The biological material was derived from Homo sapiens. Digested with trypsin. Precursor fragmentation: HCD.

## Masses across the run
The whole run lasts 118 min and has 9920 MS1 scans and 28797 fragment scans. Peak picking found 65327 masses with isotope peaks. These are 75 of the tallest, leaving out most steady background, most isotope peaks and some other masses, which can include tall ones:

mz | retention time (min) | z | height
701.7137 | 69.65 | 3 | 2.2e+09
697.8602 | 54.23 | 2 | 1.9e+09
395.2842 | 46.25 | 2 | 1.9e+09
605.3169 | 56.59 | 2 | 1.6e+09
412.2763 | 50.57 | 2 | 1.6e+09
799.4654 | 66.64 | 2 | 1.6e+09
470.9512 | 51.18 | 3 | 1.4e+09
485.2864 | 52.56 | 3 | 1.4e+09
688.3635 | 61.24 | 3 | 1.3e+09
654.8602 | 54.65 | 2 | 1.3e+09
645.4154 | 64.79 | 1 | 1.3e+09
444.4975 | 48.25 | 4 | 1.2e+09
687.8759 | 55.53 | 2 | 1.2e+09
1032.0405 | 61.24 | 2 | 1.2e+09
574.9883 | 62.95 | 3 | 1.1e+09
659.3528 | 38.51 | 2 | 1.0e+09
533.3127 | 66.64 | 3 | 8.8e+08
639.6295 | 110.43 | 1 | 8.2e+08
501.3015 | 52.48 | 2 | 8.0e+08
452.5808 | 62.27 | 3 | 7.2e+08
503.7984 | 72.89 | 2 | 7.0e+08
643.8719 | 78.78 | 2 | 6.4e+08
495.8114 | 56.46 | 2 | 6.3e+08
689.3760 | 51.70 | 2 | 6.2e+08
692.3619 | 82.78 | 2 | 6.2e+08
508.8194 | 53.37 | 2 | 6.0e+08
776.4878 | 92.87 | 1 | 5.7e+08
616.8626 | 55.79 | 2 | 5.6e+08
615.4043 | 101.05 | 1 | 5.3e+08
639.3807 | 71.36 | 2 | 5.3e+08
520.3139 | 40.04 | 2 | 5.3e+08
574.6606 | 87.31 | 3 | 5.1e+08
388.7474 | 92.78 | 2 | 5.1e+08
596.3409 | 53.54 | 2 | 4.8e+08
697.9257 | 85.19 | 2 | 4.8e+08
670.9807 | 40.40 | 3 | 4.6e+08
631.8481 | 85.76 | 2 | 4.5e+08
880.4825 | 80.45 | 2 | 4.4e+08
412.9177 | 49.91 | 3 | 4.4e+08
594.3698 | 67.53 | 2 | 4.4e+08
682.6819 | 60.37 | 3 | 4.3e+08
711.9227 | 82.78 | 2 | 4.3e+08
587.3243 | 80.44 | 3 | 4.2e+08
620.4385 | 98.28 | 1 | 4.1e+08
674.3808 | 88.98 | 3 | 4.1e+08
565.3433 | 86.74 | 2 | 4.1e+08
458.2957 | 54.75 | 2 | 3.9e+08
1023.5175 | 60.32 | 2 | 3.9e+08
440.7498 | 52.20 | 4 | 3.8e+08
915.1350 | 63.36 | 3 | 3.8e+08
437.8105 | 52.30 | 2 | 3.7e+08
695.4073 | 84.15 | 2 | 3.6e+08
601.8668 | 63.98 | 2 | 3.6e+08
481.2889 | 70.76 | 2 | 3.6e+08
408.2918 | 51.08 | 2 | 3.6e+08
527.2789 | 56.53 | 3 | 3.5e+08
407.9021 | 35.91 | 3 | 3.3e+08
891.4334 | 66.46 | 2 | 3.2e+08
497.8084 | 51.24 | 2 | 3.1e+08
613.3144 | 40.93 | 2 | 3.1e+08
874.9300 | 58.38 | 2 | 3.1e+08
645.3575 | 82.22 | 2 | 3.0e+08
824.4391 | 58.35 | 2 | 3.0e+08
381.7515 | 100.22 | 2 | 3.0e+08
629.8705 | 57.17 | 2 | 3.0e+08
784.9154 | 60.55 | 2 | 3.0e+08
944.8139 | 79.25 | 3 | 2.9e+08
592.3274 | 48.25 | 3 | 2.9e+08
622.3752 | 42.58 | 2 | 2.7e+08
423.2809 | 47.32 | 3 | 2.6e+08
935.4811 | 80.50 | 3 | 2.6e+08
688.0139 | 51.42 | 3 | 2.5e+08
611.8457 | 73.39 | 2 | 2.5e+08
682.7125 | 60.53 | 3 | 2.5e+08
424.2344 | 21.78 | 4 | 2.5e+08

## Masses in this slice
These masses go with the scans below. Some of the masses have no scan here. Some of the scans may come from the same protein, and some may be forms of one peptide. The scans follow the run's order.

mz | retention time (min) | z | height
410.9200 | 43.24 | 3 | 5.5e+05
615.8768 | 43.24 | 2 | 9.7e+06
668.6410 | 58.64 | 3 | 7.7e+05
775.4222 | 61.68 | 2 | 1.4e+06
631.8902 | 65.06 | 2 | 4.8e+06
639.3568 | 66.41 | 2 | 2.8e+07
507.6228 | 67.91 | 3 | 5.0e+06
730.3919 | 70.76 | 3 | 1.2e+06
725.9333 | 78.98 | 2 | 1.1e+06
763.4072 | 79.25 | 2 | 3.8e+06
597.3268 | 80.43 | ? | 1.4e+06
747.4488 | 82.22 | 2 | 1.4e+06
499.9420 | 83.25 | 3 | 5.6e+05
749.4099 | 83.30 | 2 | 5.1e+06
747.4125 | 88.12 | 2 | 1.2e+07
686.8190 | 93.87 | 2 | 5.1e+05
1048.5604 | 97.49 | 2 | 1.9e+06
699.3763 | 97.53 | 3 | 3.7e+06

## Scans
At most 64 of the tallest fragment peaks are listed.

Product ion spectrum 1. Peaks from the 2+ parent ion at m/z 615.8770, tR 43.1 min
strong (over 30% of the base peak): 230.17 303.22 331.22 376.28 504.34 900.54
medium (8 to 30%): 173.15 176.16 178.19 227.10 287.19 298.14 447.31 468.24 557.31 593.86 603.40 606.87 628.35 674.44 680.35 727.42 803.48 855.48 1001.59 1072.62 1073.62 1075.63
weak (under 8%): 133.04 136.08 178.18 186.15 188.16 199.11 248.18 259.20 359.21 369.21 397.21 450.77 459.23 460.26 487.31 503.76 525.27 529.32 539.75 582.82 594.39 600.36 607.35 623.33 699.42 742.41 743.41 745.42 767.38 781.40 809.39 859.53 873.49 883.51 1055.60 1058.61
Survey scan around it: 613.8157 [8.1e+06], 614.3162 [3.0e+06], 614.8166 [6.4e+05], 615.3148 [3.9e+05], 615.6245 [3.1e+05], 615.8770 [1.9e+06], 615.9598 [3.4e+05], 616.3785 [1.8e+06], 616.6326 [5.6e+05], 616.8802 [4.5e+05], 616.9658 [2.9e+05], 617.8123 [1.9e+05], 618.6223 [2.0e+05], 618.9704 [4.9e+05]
Candidate sequences:
#1 [TMT6plex]-TPEAVQK[TMT6plex] (0.99)
From: Fatty acid synthase (FASN, P49327)
Interpreted peaks:
199.11	internal-PE-CO
227.10	internal-PE
230.17	whole tag
298.14	internal-PEA
303.22	a_1
331.22	b_1
376.28	y_1
397.21	internal-PEAV
450.77	y_6²⁺
487.31	y_2-NH3
504.34	y_2
525.27	internal-PEAVQ
529.32	a_3
557.31	b_3
600.36	a_4
603.40	y_3
606.87	parent-H2O²⁺
628.35	b_4
674.44	y_4
699.42	a_5
727.42	b_5
803.48	y_5
855.48	b_6
883.51	y_6-NH3
900.54	y_6

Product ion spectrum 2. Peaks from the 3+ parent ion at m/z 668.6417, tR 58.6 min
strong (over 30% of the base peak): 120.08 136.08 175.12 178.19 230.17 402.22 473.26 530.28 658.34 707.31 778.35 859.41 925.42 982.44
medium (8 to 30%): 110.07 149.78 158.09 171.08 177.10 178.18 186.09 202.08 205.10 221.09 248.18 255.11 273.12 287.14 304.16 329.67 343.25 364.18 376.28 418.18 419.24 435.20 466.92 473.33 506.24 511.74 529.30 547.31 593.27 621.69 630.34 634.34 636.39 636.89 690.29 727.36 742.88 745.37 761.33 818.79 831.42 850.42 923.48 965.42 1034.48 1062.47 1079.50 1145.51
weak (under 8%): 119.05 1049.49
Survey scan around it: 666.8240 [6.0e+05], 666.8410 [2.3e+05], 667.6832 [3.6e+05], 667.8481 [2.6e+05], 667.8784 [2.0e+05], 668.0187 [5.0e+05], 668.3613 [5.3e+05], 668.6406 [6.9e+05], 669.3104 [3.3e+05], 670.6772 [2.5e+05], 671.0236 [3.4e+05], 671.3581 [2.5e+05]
Candidate sequences:
#1 [TMT6plex]-GN[Deamidated]AGQSNYGFANSAMER (0.98)
From: Fatty acid synthase (FASN, P49327)
Interpreted peaks:
120.08	imm. F
136.08	imm. Y
158.09	y_1-NH3
175.12	y_1
177.10	internal-GF-CO
186.09	internal-GQ
202.08	internal-SN
205.10	internal-GF
221.09	internal-YG
230.17	whole tag
255.11	internal-GQS-H2O
273.12	internal-GQS
287.14	y_2-NH3
304.16	y_2
402.22	b_2
418.18	y_3-NH3
435.20	y_3
473.26	b_3
506.24	y_4
530.28	b_4
593.27	y_5
630.34	a_5
658.34	b_5
690.29	y_6-NH3
707.31	y_6
727.36	b_6-H2O
745.37	b_6
761.33	y_7-NH3
778.35	y_7
831.42	a_7
859.41	b_7
925.42	y_8
965.42	y_9-NH3
982.44	y_9
1062.47	b_9-NH3
1079.50	b_9
1145.51	y_10

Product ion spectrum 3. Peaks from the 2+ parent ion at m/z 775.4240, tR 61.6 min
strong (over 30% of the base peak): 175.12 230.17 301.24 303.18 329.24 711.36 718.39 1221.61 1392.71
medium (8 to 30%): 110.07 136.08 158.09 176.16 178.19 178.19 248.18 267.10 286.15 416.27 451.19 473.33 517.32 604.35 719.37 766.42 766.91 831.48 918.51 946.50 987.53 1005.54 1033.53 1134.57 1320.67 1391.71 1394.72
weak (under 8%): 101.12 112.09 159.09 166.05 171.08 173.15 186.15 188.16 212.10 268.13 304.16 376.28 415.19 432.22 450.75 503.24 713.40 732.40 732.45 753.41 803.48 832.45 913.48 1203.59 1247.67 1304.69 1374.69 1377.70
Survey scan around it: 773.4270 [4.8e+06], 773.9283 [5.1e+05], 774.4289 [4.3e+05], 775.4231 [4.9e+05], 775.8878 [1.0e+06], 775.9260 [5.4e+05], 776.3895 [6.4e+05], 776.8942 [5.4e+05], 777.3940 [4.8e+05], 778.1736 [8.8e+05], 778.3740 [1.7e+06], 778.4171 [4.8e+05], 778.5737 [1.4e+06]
Candidate sequences:
#1 [TMT6plex]-VSTSNISSLEGAR (0.99)
From: Fatty acid synthase (FASN, P49327)
Interpreted peaks:
112.09	imm. R-NH3
158.09	y_1-NH3
175.12	y_1
230.17	whole tag
286.15	y_3-NH3
301.24	a_1
303.18	y_3
329.24	b_1
415.19	y_4-NH3
416.27	b_2
432.22	y_4
517.32	b_3
604.35	b_4
718.39	b_5
719.37	y_7
766.42	parent-H2O²⁺
766.91	parent-NH3²⁺
803.48	a_6
831.48	b_6
832.45	y_8
918.51	b_7
946.50	y_9
987.53	b_8-H2O
1005.54	b_8
1033.53	y_10
1134.57	y_11
1203.59	y_12-H2O
1221.61	y_12
1247.67	b_10
1304.69	b_11

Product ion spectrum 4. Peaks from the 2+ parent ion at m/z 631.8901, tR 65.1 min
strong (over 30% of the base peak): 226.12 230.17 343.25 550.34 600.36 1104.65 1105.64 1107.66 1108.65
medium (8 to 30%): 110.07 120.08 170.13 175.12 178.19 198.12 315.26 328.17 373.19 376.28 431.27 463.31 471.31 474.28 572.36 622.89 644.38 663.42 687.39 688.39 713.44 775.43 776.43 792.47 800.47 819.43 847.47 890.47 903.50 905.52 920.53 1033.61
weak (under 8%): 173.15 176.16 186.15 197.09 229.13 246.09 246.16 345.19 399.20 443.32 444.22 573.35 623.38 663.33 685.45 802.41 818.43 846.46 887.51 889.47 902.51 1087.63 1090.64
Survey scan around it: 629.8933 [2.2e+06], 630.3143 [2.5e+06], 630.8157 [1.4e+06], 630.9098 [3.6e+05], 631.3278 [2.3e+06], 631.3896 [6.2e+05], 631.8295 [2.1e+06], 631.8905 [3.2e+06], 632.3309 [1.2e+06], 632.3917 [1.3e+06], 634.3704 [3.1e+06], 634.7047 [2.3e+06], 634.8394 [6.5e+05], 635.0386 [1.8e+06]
Candidate sequences:
#1 [TMT6plex]-LQELSSK[TMT6plex] (0.99)
From: Fatty acid synthase (FASN, P49327)
Interpreted peaks:
230.17	whole tag
315.26	a_1
343.25	b_1
376.28	y_1
443.32	a_2
463.31	y_2
471.31	b_2
550.34	y_3
572.36	a_3
600.36	b_3
622.89	parent-H2O²⁺
623.38	parent-NH3²⁺
663.42	y_4
685.45	a_4
713.44	b_4
792.47	y_5
800.47	b_5
887.51	b_6
902.51	y_6-H2O
903.50	y_6-NH3
920.53	y_6

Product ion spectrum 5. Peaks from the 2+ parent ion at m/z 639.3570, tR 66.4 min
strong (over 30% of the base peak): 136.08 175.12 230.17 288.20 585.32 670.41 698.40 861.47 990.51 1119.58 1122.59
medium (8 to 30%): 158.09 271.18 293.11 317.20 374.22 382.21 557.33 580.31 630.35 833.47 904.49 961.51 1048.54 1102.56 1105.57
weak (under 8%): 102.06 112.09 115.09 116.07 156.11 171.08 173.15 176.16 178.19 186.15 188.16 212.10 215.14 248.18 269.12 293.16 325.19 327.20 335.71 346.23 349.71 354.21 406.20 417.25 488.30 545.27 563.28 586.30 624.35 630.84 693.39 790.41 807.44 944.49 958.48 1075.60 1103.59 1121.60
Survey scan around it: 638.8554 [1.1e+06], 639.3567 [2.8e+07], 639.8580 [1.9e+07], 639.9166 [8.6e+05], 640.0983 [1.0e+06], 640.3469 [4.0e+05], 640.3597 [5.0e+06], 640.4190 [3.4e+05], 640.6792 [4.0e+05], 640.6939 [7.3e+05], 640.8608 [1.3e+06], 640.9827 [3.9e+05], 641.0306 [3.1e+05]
Candidate sequences:
#1 [TMT6plex]-SGPNIYELR (0.99)
From: Protein NipSnap homolog 2 (NIPSNAP2, O75323)
Interpreted peaks:
102.06	imm. E
112.09	imm. R-NH3
136.08	imm. Y
158.09	y_1-NH3
175.12	y_1
212.10	internal-PN
230.17	whole tag
269.12	internal-GPN
271.18	y_2-NH3
288.20	y_2
293.11	internal-YE
317.20	b_1
325.19	internal-PNI
346.23	a_2
374.22	b_2
382.21	internal-GPNI
406.20	internal-IYE
417.25	y_3
557.33	a_4
563.28	y_4-NH3
580.31	y_4
585.32	b_4
630.35	parent-H2O²⁺
630.84	parent-NH3²⁺
670.41	a_5
693.39	y_5
698.40	b_5
790.41	y_6-NH3
807.44	y_6
833.47	a_6
861.47	b_6
904.49	y_7
944.49	y_8-NH3
961.51	y_8
990.51	b_7
1075.60	a_8
1103.59	b_8

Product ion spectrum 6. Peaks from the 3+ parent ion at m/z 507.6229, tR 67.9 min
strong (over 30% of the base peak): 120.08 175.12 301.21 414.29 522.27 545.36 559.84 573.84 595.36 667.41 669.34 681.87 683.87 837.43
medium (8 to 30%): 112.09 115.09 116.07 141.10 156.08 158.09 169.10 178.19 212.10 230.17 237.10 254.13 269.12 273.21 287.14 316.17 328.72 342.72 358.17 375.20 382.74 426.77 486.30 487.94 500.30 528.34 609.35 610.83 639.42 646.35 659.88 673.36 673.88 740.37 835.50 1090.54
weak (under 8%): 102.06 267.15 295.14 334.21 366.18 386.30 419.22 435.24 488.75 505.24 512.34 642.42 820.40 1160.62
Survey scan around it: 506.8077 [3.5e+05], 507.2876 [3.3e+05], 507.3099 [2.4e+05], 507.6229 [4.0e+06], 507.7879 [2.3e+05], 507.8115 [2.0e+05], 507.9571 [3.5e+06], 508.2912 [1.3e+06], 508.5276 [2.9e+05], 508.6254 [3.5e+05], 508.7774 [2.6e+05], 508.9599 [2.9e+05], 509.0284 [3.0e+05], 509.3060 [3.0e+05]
Candidate sequences:
#1 [TMT6plex]-ALNRPAFFAER (0.99)
From: Annexin A7 (ANXA7, P20073)
Interpreted peaks:
102.06	imm. E
112.09	imm. R-NH3
120.08	imm. F
141.10	internal-PA-CO
158.09	y_1-NH3
169.10	internal-PA
175.12	y_1
230.17	whole tag
267.15	internal-FF-CO
273.21	a_1
287.14	y_2-NH3
295.14	internal-FF
301.21	b_1
316.17	internal-PAF
334.21	b_4-NH3²⁺
342.72	b_4²⁺
358.17	y_3-NH3
366.18	internal-AFF
375.20	y_3
382.74	b_5-NH3²⁺
386.30	a_2
414.29	b_2
419.22	y_7²⁺
426.77	b_6²⁺
488.75	y_8-NH3²⁺
500.30	b_7²⁺
505.24	y_4-NH3
522.27	y_4
528.34	b_3
573.84	b_8²⁺
609.35	b_9²⁺
610.83	y_10²⁺
667.41	b_4-NH3
669.34	y_5
673.88	b_10²⁺
740.37	y_6
820.40	y_7-NH3
835.50	b_6-NH3
837.43	y_7
1090.54	y_9-NH3

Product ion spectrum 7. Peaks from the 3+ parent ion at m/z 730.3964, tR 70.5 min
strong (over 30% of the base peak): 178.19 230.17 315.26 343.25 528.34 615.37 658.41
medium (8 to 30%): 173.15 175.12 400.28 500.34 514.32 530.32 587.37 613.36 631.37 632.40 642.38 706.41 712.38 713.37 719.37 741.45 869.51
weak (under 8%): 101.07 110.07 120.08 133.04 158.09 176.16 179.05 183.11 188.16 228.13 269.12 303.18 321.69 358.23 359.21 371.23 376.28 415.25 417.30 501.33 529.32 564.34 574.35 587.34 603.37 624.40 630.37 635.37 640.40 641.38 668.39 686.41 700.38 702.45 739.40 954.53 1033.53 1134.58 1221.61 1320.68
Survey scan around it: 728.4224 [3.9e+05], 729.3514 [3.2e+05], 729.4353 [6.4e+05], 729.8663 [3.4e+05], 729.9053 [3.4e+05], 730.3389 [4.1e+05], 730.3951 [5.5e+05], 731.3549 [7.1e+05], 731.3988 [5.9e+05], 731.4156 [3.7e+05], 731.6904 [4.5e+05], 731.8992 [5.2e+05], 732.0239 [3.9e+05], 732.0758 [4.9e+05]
Compared with scan 3, the neutral mass is about 639.33 Da heavier. The peaks in common include that scan's y_1, y_3, y_7, y_10, y_11 and y_12.
Candidate sequences:
#1 [TMT6plex]-QGVQVQVSTSNISSLEGAR (0.90)
From: Fatty acid synthase (FASN, P49327)
Interpreted peaks:
101.07	imm. Q
158.09	y_1-NH3
175.12	y_1
230.17	whole tag
303.18	y_3
358.23	b_1
415.25	b_2
514.32	b_3
642.38	b_4
719.37	y_7
741.45	b_5
869.51	b_6
1033.53	y_10
1134.58	y_11
1221.61	y_12
1320.68	y_13

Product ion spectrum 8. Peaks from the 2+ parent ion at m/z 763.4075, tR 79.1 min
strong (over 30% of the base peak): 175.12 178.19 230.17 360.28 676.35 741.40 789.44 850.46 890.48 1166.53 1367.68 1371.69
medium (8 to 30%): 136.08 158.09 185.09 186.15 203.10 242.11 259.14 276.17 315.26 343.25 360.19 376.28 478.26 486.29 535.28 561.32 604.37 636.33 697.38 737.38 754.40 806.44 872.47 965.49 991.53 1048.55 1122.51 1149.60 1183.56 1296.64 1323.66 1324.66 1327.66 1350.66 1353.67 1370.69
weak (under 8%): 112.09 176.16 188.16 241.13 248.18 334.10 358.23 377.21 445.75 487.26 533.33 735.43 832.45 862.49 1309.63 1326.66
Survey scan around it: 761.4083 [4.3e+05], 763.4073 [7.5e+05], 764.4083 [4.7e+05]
Candidate sequences:
#1 [TMT6plex]-LW[Dioxidation]DLTTGTTTR (0.90)
From: Small ribosomal subunit protein RACK1 (RACK1, P63244)
Interpreted peaks:
112.09	imm. R-NH3
158.09	y_1-NH3
175.12	y_1
185.09	internal-TT-H2O
203.10	internal-TT
230.17	whole tag
259.14	y_2-NH3
276.17	y_2
315.26	a_1
334.10	internal-W[Dioxidation]D
343.25	b_1
360.19	y_3-NH3
377.21	y_3
478.26	y_4
533.33	a_2
535.28	y_5
561.32	b_2
636.33	y_6
676.35	b_3
737.38	y_7
754.40	parent-H2O²⁺
789.44	b_4
832.45	y_8-H2O
850.46	y_8
862.49	a_5
872.47	b_5-H2O
890.48	b_5
965.49	y_9
991.53	b_6
1048.55	b_7
1149.60	b_8
1166.53	y_10-NH3
1183.56	y_10

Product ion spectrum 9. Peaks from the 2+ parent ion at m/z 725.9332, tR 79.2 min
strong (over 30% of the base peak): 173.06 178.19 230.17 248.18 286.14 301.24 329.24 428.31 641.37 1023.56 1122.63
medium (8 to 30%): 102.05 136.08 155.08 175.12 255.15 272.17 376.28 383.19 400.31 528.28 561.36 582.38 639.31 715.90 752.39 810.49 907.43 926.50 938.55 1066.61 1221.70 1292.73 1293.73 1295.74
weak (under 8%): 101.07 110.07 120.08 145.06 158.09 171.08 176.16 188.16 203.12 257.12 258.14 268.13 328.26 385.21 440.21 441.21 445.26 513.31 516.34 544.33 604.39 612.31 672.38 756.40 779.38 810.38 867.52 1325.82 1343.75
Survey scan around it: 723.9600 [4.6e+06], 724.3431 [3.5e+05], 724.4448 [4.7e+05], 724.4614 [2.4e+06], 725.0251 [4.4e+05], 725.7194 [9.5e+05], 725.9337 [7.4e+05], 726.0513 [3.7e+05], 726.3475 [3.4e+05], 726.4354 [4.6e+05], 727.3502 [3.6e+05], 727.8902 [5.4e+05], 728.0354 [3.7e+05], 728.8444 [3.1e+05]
Candidate sequences:
#1 [TMT6plex]-VVPGLDGAQIPR (0.99)
From: Fatty acid synthase (FASN, P49327)
Interpreted peaks:
101.07	imm. Q
145.06	internal-DG-CO
155.08	internal-PG
158.09	y_1-NH3
173.06	internal-DG
175.12	y_1
230.17	whole tag
255.15	y_2-NH3
257.12	internal-GAQ
272.17	y_2
286.14	internal-GLD
301.24	a_1
329.24	b_1
383.19	internal-PGLD
400.31	a_2
428.31	b_2
440.21	internal-PGLDG
513.31	y_4
582.38	b_4
641.37	y_6
756.40	y_7
810.49	b_6
867.52	b_7
926.50	y_9
938.55	b_8
1023.56	y_10
1066.61	b_9
1122.63	y_11

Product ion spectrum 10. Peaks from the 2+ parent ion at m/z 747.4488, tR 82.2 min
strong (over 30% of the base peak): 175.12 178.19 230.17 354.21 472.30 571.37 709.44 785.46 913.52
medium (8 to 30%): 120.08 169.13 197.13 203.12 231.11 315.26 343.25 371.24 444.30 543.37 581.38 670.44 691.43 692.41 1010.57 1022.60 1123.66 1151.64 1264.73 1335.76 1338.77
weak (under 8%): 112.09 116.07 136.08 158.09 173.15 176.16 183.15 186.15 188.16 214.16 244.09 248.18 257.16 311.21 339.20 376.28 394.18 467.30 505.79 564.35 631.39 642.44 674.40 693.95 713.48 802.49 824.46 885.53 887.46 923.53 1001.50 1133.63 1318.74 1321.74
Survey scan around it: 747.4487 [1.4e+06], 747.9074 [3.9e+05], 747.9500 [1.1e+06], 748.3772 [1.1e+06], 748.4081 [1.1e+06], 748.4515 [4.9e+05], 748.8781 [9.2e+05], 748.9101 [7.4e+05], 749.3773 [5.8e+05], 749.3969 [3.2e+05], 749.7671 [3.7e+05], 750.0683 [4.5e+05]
Candidate sequences:
#1 [TMT6plex]-LQ[Deamidated]VVDQPLPVR (0.99)
From: Fatty acid synthase (FASN, P49327)
Interpreted peaks:
112.09	imm. R-NH3
158.09	y_1-NH3
169.13	internal-PV-CO
175.12	y_1
197.13	internal-PV
230.17	whole tag
244.09	internal-DQ
257.16	y_2-NH3
315.26	a_1
339.20	internal-QPL
343.25	b_1
354.21	y_3-NH3
371.24	y_3
444.30	a_2
467.30	y_4-NH3
472.30	b_2
543.37	a_3
564.35	y_5-NH3
571.37	b_3
581.38	y_5
642.44	a_4
670.44	b_4
692.41	y_6-NH3
709.44	y_6
785.46	b_5
824.46	y_7
885.53	a_6
913.52	b_6
923.53	y_8
1010.57	b_7
1022.60	y_9
1123.66	b_8
1133.63	y_10-H2O
1151.64	y_10

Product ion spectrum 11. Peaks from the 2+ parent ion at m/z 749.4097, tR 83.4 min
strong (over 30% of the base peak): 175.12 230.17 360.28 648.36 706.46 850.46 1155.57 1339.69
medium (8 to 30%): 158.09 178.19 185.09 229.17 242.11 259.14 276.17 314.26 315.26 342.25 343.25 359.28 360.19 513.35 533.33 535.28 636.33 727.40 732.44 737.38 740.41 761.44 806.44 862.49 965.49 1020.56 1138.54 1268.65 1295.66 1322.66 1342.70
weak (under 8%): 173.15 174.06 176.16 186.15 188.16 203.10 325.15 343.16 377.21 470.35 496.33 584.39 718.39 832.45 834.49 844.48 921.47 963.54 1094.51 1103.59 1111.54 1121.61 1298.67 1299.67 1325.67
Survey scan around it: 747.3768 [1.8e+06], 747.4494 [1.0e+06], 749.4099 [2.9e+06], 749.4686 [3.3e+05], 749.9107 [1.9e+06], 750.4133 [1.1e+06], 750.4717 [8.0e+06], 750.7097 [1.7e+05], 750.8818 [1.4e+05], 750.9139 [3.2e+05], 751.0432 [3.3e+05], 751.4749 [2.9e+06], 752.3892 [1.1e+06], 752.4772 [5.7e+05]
Compared with scan 8, this peptide measures about 28.00 Da lighter. Shared peaks include that scan's y_1, y_2, y_3, y_5, y_6, y_7, y_8 and y_9. Shifted by that mass: that scan's b_2 to 533.33, b_3 to 648.36, b_4 to 761.44, b_5 to 862.49, b_6 to 963.54.
Candidate sequences:
#1 [TMT6plex]-LW[Trp->Kynurenin]DLTTGTTTR (0.90)
From: Small ribosomal subunit protein RACK1 (RACK1, P63244)
Interpreted peaks:
158.09	y_1-NH3
175.12	y_1
185.09	internal-TT-H2O
203.10	internal-TT
230.17	whole tag
259.14	y_2-NH3
276.17	y_2
315.26	a_1
343.25	b_1
360.19	y_3-NH3
377.21	y_3
533.33	b_2
535.28	y_5
636.33	y_6
648.36	b_3
737.38	y_7
740.41	parent-H2O²⁺
761.44	b_4
832.45	y_8-H2O
834.49	a_5
844.48	b_5-H2O
850.46	y_8
862.49	b_5
963.54	b_6
965.49	y_9
1020.56	b_7
1103.59	b_8-H2O
1121.61	b_8
1138.54	y_10-NH3
1155.57	y_10

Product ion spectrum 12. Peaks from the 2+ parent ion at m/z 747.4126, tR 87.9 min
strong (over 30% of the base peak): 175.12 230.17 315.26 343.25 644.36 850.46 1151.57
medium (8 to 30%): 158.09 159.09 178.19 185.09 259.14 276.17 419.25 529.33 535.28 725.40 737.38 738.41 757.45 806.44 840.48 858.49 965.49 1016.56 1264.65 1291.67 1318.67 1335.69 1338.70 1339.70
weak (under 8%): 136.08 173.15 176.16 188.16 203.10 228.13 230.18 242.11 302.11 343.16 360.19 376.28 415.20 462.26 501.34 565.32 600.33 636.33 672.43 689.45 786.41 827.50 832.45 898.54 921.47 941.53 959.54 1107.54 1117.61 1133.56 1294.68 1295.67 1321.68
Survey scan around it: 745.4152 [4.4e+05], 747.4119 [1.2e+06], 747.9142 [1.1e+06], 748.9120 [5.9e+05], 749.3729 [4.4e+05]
Relative to scan 11, this peptide measures about 3.99 Da lighter. Shared peaks include scan 11's b_1, y_1, y_2, y_5, y_6, y_7, y_8 and y_9. Shifted by that mass: that scan's b_2 to 529.33, b_3 to 644.36, b_4 to 757.45, b_5 to 858.49, b_6 to 959.54.
Candidate sequences:
#1 [TMT6plex]-LWDLTTGTTTR (0.99)
From: Small ribosomal subunit protein RACK1 (RACK1, P63244)
Interpreted peaks:
158.09	y_1-NH3
159.09	imm. W
175.12	y_1
185.09	internal-TT-H2O
203.10	internal-TT
230.17	whole tag
259.14	y_2-NH3
276.17	y_2
302.11	internal-WD
315.26	a_1
343.25	b_1
360.19	y_3-NH3
415.20	internal-WDL
501.34	a_2
529.33	b_2
535.28	y_5
636.33	y_6
644.36	b_3
737.38	y_7
738.41	parent-H2O²⁺
757.45	b_4
832.45	y_8-H2O
840.48	b_5-H2O
850.46	y_8
858.49	b_5
941.53	b_6-H2O
959.54	b_6
965.49	y_9
1016.56	b_7
1117.61	b_8
1133.56	y_10-H2O
1151.57	y_10

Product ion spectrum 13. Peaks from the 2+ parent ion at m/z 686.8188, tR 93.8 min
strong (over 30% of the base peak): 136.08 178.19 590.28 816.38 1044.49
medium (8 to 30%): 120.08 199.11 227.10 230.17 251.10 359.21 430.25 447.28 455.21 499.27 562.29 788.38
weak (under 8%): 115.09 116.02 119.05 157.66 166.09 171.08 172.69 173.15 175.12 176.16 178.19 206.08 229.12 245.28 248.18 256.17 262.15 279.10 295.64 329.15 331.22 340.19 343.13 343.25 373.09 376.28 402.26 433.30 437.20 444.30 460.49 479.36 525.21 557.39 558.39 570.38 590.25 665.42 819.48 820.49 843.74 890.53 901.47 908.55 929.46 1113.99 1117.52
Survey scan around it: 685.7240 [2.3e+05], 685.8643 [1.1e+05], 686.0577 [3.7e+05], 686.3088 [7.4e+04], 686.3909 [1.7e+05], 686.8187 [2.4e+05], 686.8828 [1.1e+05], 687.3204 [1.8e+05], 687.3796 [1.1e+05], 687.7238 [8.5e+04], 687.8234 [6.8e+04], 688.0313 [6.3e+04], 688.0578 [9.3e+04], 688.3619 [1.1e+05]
Candidate sequences:
#1 [TMT6plex]-EAC[Carbamidomethyl]PELDYF (0.99)
From: Fatty acid synthase (FASN, P49327)
Interpreted peaks:
120.08	imm. F
136.08	imm. Y
166.09	y_1
199.11	internal-PE-CO
227.10	internal-PE
229.12	internal-LD
230.17	whole tag
251.10	internal-DY-CO
279.10	internal-DY
329.15	y_2
331.22	a_1
340.19	internal-PEL
359.21	b_1
402.26	a_2
430.25	b_2
455.21	internal-PELD
562.29	a_3
590.28	b_3
788.38	a_5
816.38	b_5
901.47	a_6
929.46	b_6
1044.49	b_7

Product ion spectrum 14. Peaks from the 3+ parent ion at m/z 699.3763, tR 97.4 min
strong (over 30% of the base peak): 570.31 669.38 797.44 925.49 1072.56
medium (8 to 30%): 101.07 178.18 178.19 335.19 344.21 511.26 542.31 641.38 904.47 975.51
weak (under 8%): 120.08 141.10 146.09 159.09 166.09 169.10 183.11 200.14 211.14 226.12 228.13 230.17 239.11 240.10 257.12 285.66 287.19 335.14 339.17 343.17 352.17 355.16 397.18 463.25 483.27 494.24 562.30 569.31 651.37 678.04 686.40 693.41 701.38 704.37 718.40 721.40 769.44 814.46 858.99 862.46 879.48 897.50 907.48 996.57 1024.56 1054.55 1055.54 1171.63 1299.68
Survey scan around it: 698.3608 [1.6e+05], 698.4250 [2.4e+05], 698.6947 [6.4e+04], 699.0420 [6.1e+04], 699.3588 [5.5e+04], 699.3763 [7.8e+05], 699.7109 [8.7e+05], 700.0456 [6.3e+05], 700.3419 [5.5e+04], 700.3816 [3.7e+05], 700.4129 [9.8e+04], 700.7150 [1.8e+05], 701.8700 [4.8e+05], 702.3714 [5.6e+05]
Candidate sequences:
#1 [TMT6plex]-GGPEVQQVPAGERPLWF (0.99)
From: Fatty acid synthase (FASN, P49327)
Interpreted peaks:
101.07	imm. Q
120.08	imm. F
141.10	internal-PA-CO
159.09	imm. W
166.09	y_1
169.10	internal-PA
200.14	internal-VQ-CO
211.14	internal-PL
226.12	internal-PAG
228.13	internal-VQ
230.17	whole tag
257.12	internal-QQ
287.19	b_1
343.17	internal-GER
344.21	b_2
352.17	y_2
355.16	internal-PAGE
511.26	internal-PAGER
542.31	a_4
562.30	y_4
570.31	b_4
641.38	a_5
651.37	b_5-H2O
669.38	b_5
701.38	y_5-NH3
718.40	y_5
769.44	a_6
797.44	b_6
897.50	a_7
904.47	y_7
907.48	b_7-H2O
925.49	b_7
975.51	y_8
996.57	a_8
1024.56	b_8
1054.55	y_9-H2O
1055.54	y_9-NH3
1072.56	y_9
1171.63	y_10
1299.68	y_11

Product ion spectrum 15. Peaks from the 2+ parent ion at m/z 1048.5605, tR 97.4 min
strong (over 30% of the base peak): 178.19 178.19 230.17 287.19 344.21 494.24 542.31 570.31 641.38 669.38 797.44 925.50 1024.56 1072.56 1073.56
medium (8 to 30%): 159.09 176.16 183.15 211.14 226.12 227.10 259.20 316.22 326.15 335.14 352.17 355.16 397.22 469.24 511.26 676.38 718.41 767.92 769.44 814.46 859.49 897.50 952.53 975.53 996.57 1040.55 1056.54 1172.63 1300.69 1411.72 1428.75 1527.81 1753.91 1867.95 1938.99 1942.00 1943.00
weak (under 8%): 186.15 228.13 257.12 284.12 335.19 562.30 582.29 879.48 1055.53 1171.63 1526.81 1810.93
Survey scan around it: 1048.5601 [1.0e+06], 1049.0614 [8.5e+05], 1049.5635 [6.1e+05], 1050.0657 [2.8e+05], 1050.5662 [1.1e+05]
The same neutral mass as scan 14, at another charge and at about the same time. Recurring here: that scan's b_6, b_7, b_8, y_2, y_4, y_5, y_9 and y_10.
Candidate sequences:
#1 [TMT6plex]-GGPEVQQVPAGERPLWF (0.99)
From: Fatty acid synthase (FASN, P49327)
Interpreted peaks:
159.09	imm. W
183.15	internal-PL-CO
211.14	internal-PL
226.12	internal-PAG
227.10	internal-PE
228.13	internal-VQ
230.17	whole tag
257.12	internal-QQ
259.20	a_1
284.12	internal-GPE
287.19	b_1
316.22	a_2
344.21	b_2
352.17	y_2
355.16	internal-PAGE
397.22	internal-PLW
511.26	internal-PAGER
542.31	a_4
562.30	y_4
570.31	b_4
582.29	internal-PEVQQ
641.38	a_5
669.38	b_5
718.41	y_5
767.92	b_13²⁺
769.44	a_6
797.44	b_6
897.50	a_7
925.50	b_7
996.57	a_8
1024.56	b_8
1055.53	y_9-NH3
1072.56	y_9
1073.56	y_9 M+1
1171.63	y_10
1526.81	y_13
1527.81	y_13 M+1

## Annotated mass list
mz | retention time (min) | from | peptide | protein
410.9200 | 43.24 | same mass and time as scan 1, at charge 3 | [TMT6plex]-TPEAVQK[TMT6plex] | FASN
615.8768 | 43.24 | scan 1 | [TMT6plex]-TPEAVQK[TMT6plex] | FASN
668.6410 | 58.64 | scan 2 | [TMT6plex]-GN[Deamidated]AGQSNYGFANSAMER | FASN
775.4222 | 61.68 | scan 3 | [TMT6plex]-VSTSNISSLEGAR | FASN
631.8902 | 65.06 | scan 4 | [TMT6plex]-LQELSSK[TMT6plex] | FASN
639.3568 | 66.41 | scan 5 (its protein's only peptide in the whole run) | [TMT6plex]-SGPNIYELR | NIPSNAP2 (rests on one peptide)
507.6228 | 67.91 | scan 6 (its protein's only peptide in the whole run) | [TMT6plex]-ALNRPAFFAER | ANXA7 (rests on one peptide)
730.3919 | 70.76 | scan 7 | [TMT6plex]-QGVQVQVSTSNISSLEGAR | FASN
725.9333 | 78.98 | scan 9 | [TMT6plex]-VVPGLDGAQIPR | FASN
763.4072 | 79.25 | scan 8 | [TMT6plex]-LW[Dioxidation]DLTTGTTTR | RACK1
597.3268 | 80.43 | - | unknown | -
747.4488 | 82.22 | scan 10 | [TMT6plex]-LQ[Deamidated]VVDQPLPVR | FASN
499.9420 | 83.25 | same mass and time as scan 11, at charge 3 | [TMT6plex]-LW[Trp->Kynurenin]DLTTGTTTR | RACK1
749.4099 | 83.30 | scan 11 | [TMT6plex]-LW[Trp->Kynurenin]DLTTGTTTR | RACK1
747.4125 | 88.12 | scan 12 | [TMT6plex]-LWDLTTGTTTR | RACK1
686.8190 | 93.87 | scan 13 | [TMT6plex]-EAC[Carbamidomethyl]PELDYF | FASN
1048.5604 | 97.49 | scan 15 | [TMT6plex]-GGPEVQQVPAGERPLWF | FASN
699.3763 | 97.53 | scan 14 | [TMT6plex]-GGPEVQQVPAGERPLWF | FASN

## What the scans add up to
- Scans 1, 2, 3, 4, 7, 9, 10, 13, 14 and 15: 9 peptides of Fatty acid synthase (FASN, P49327). These scans cover residues 374-384, 430-436, 478-494, 1160-1171, 1935-1953, 2008-2016, 2027-2043 and 2187-2193 of its 2511 residues.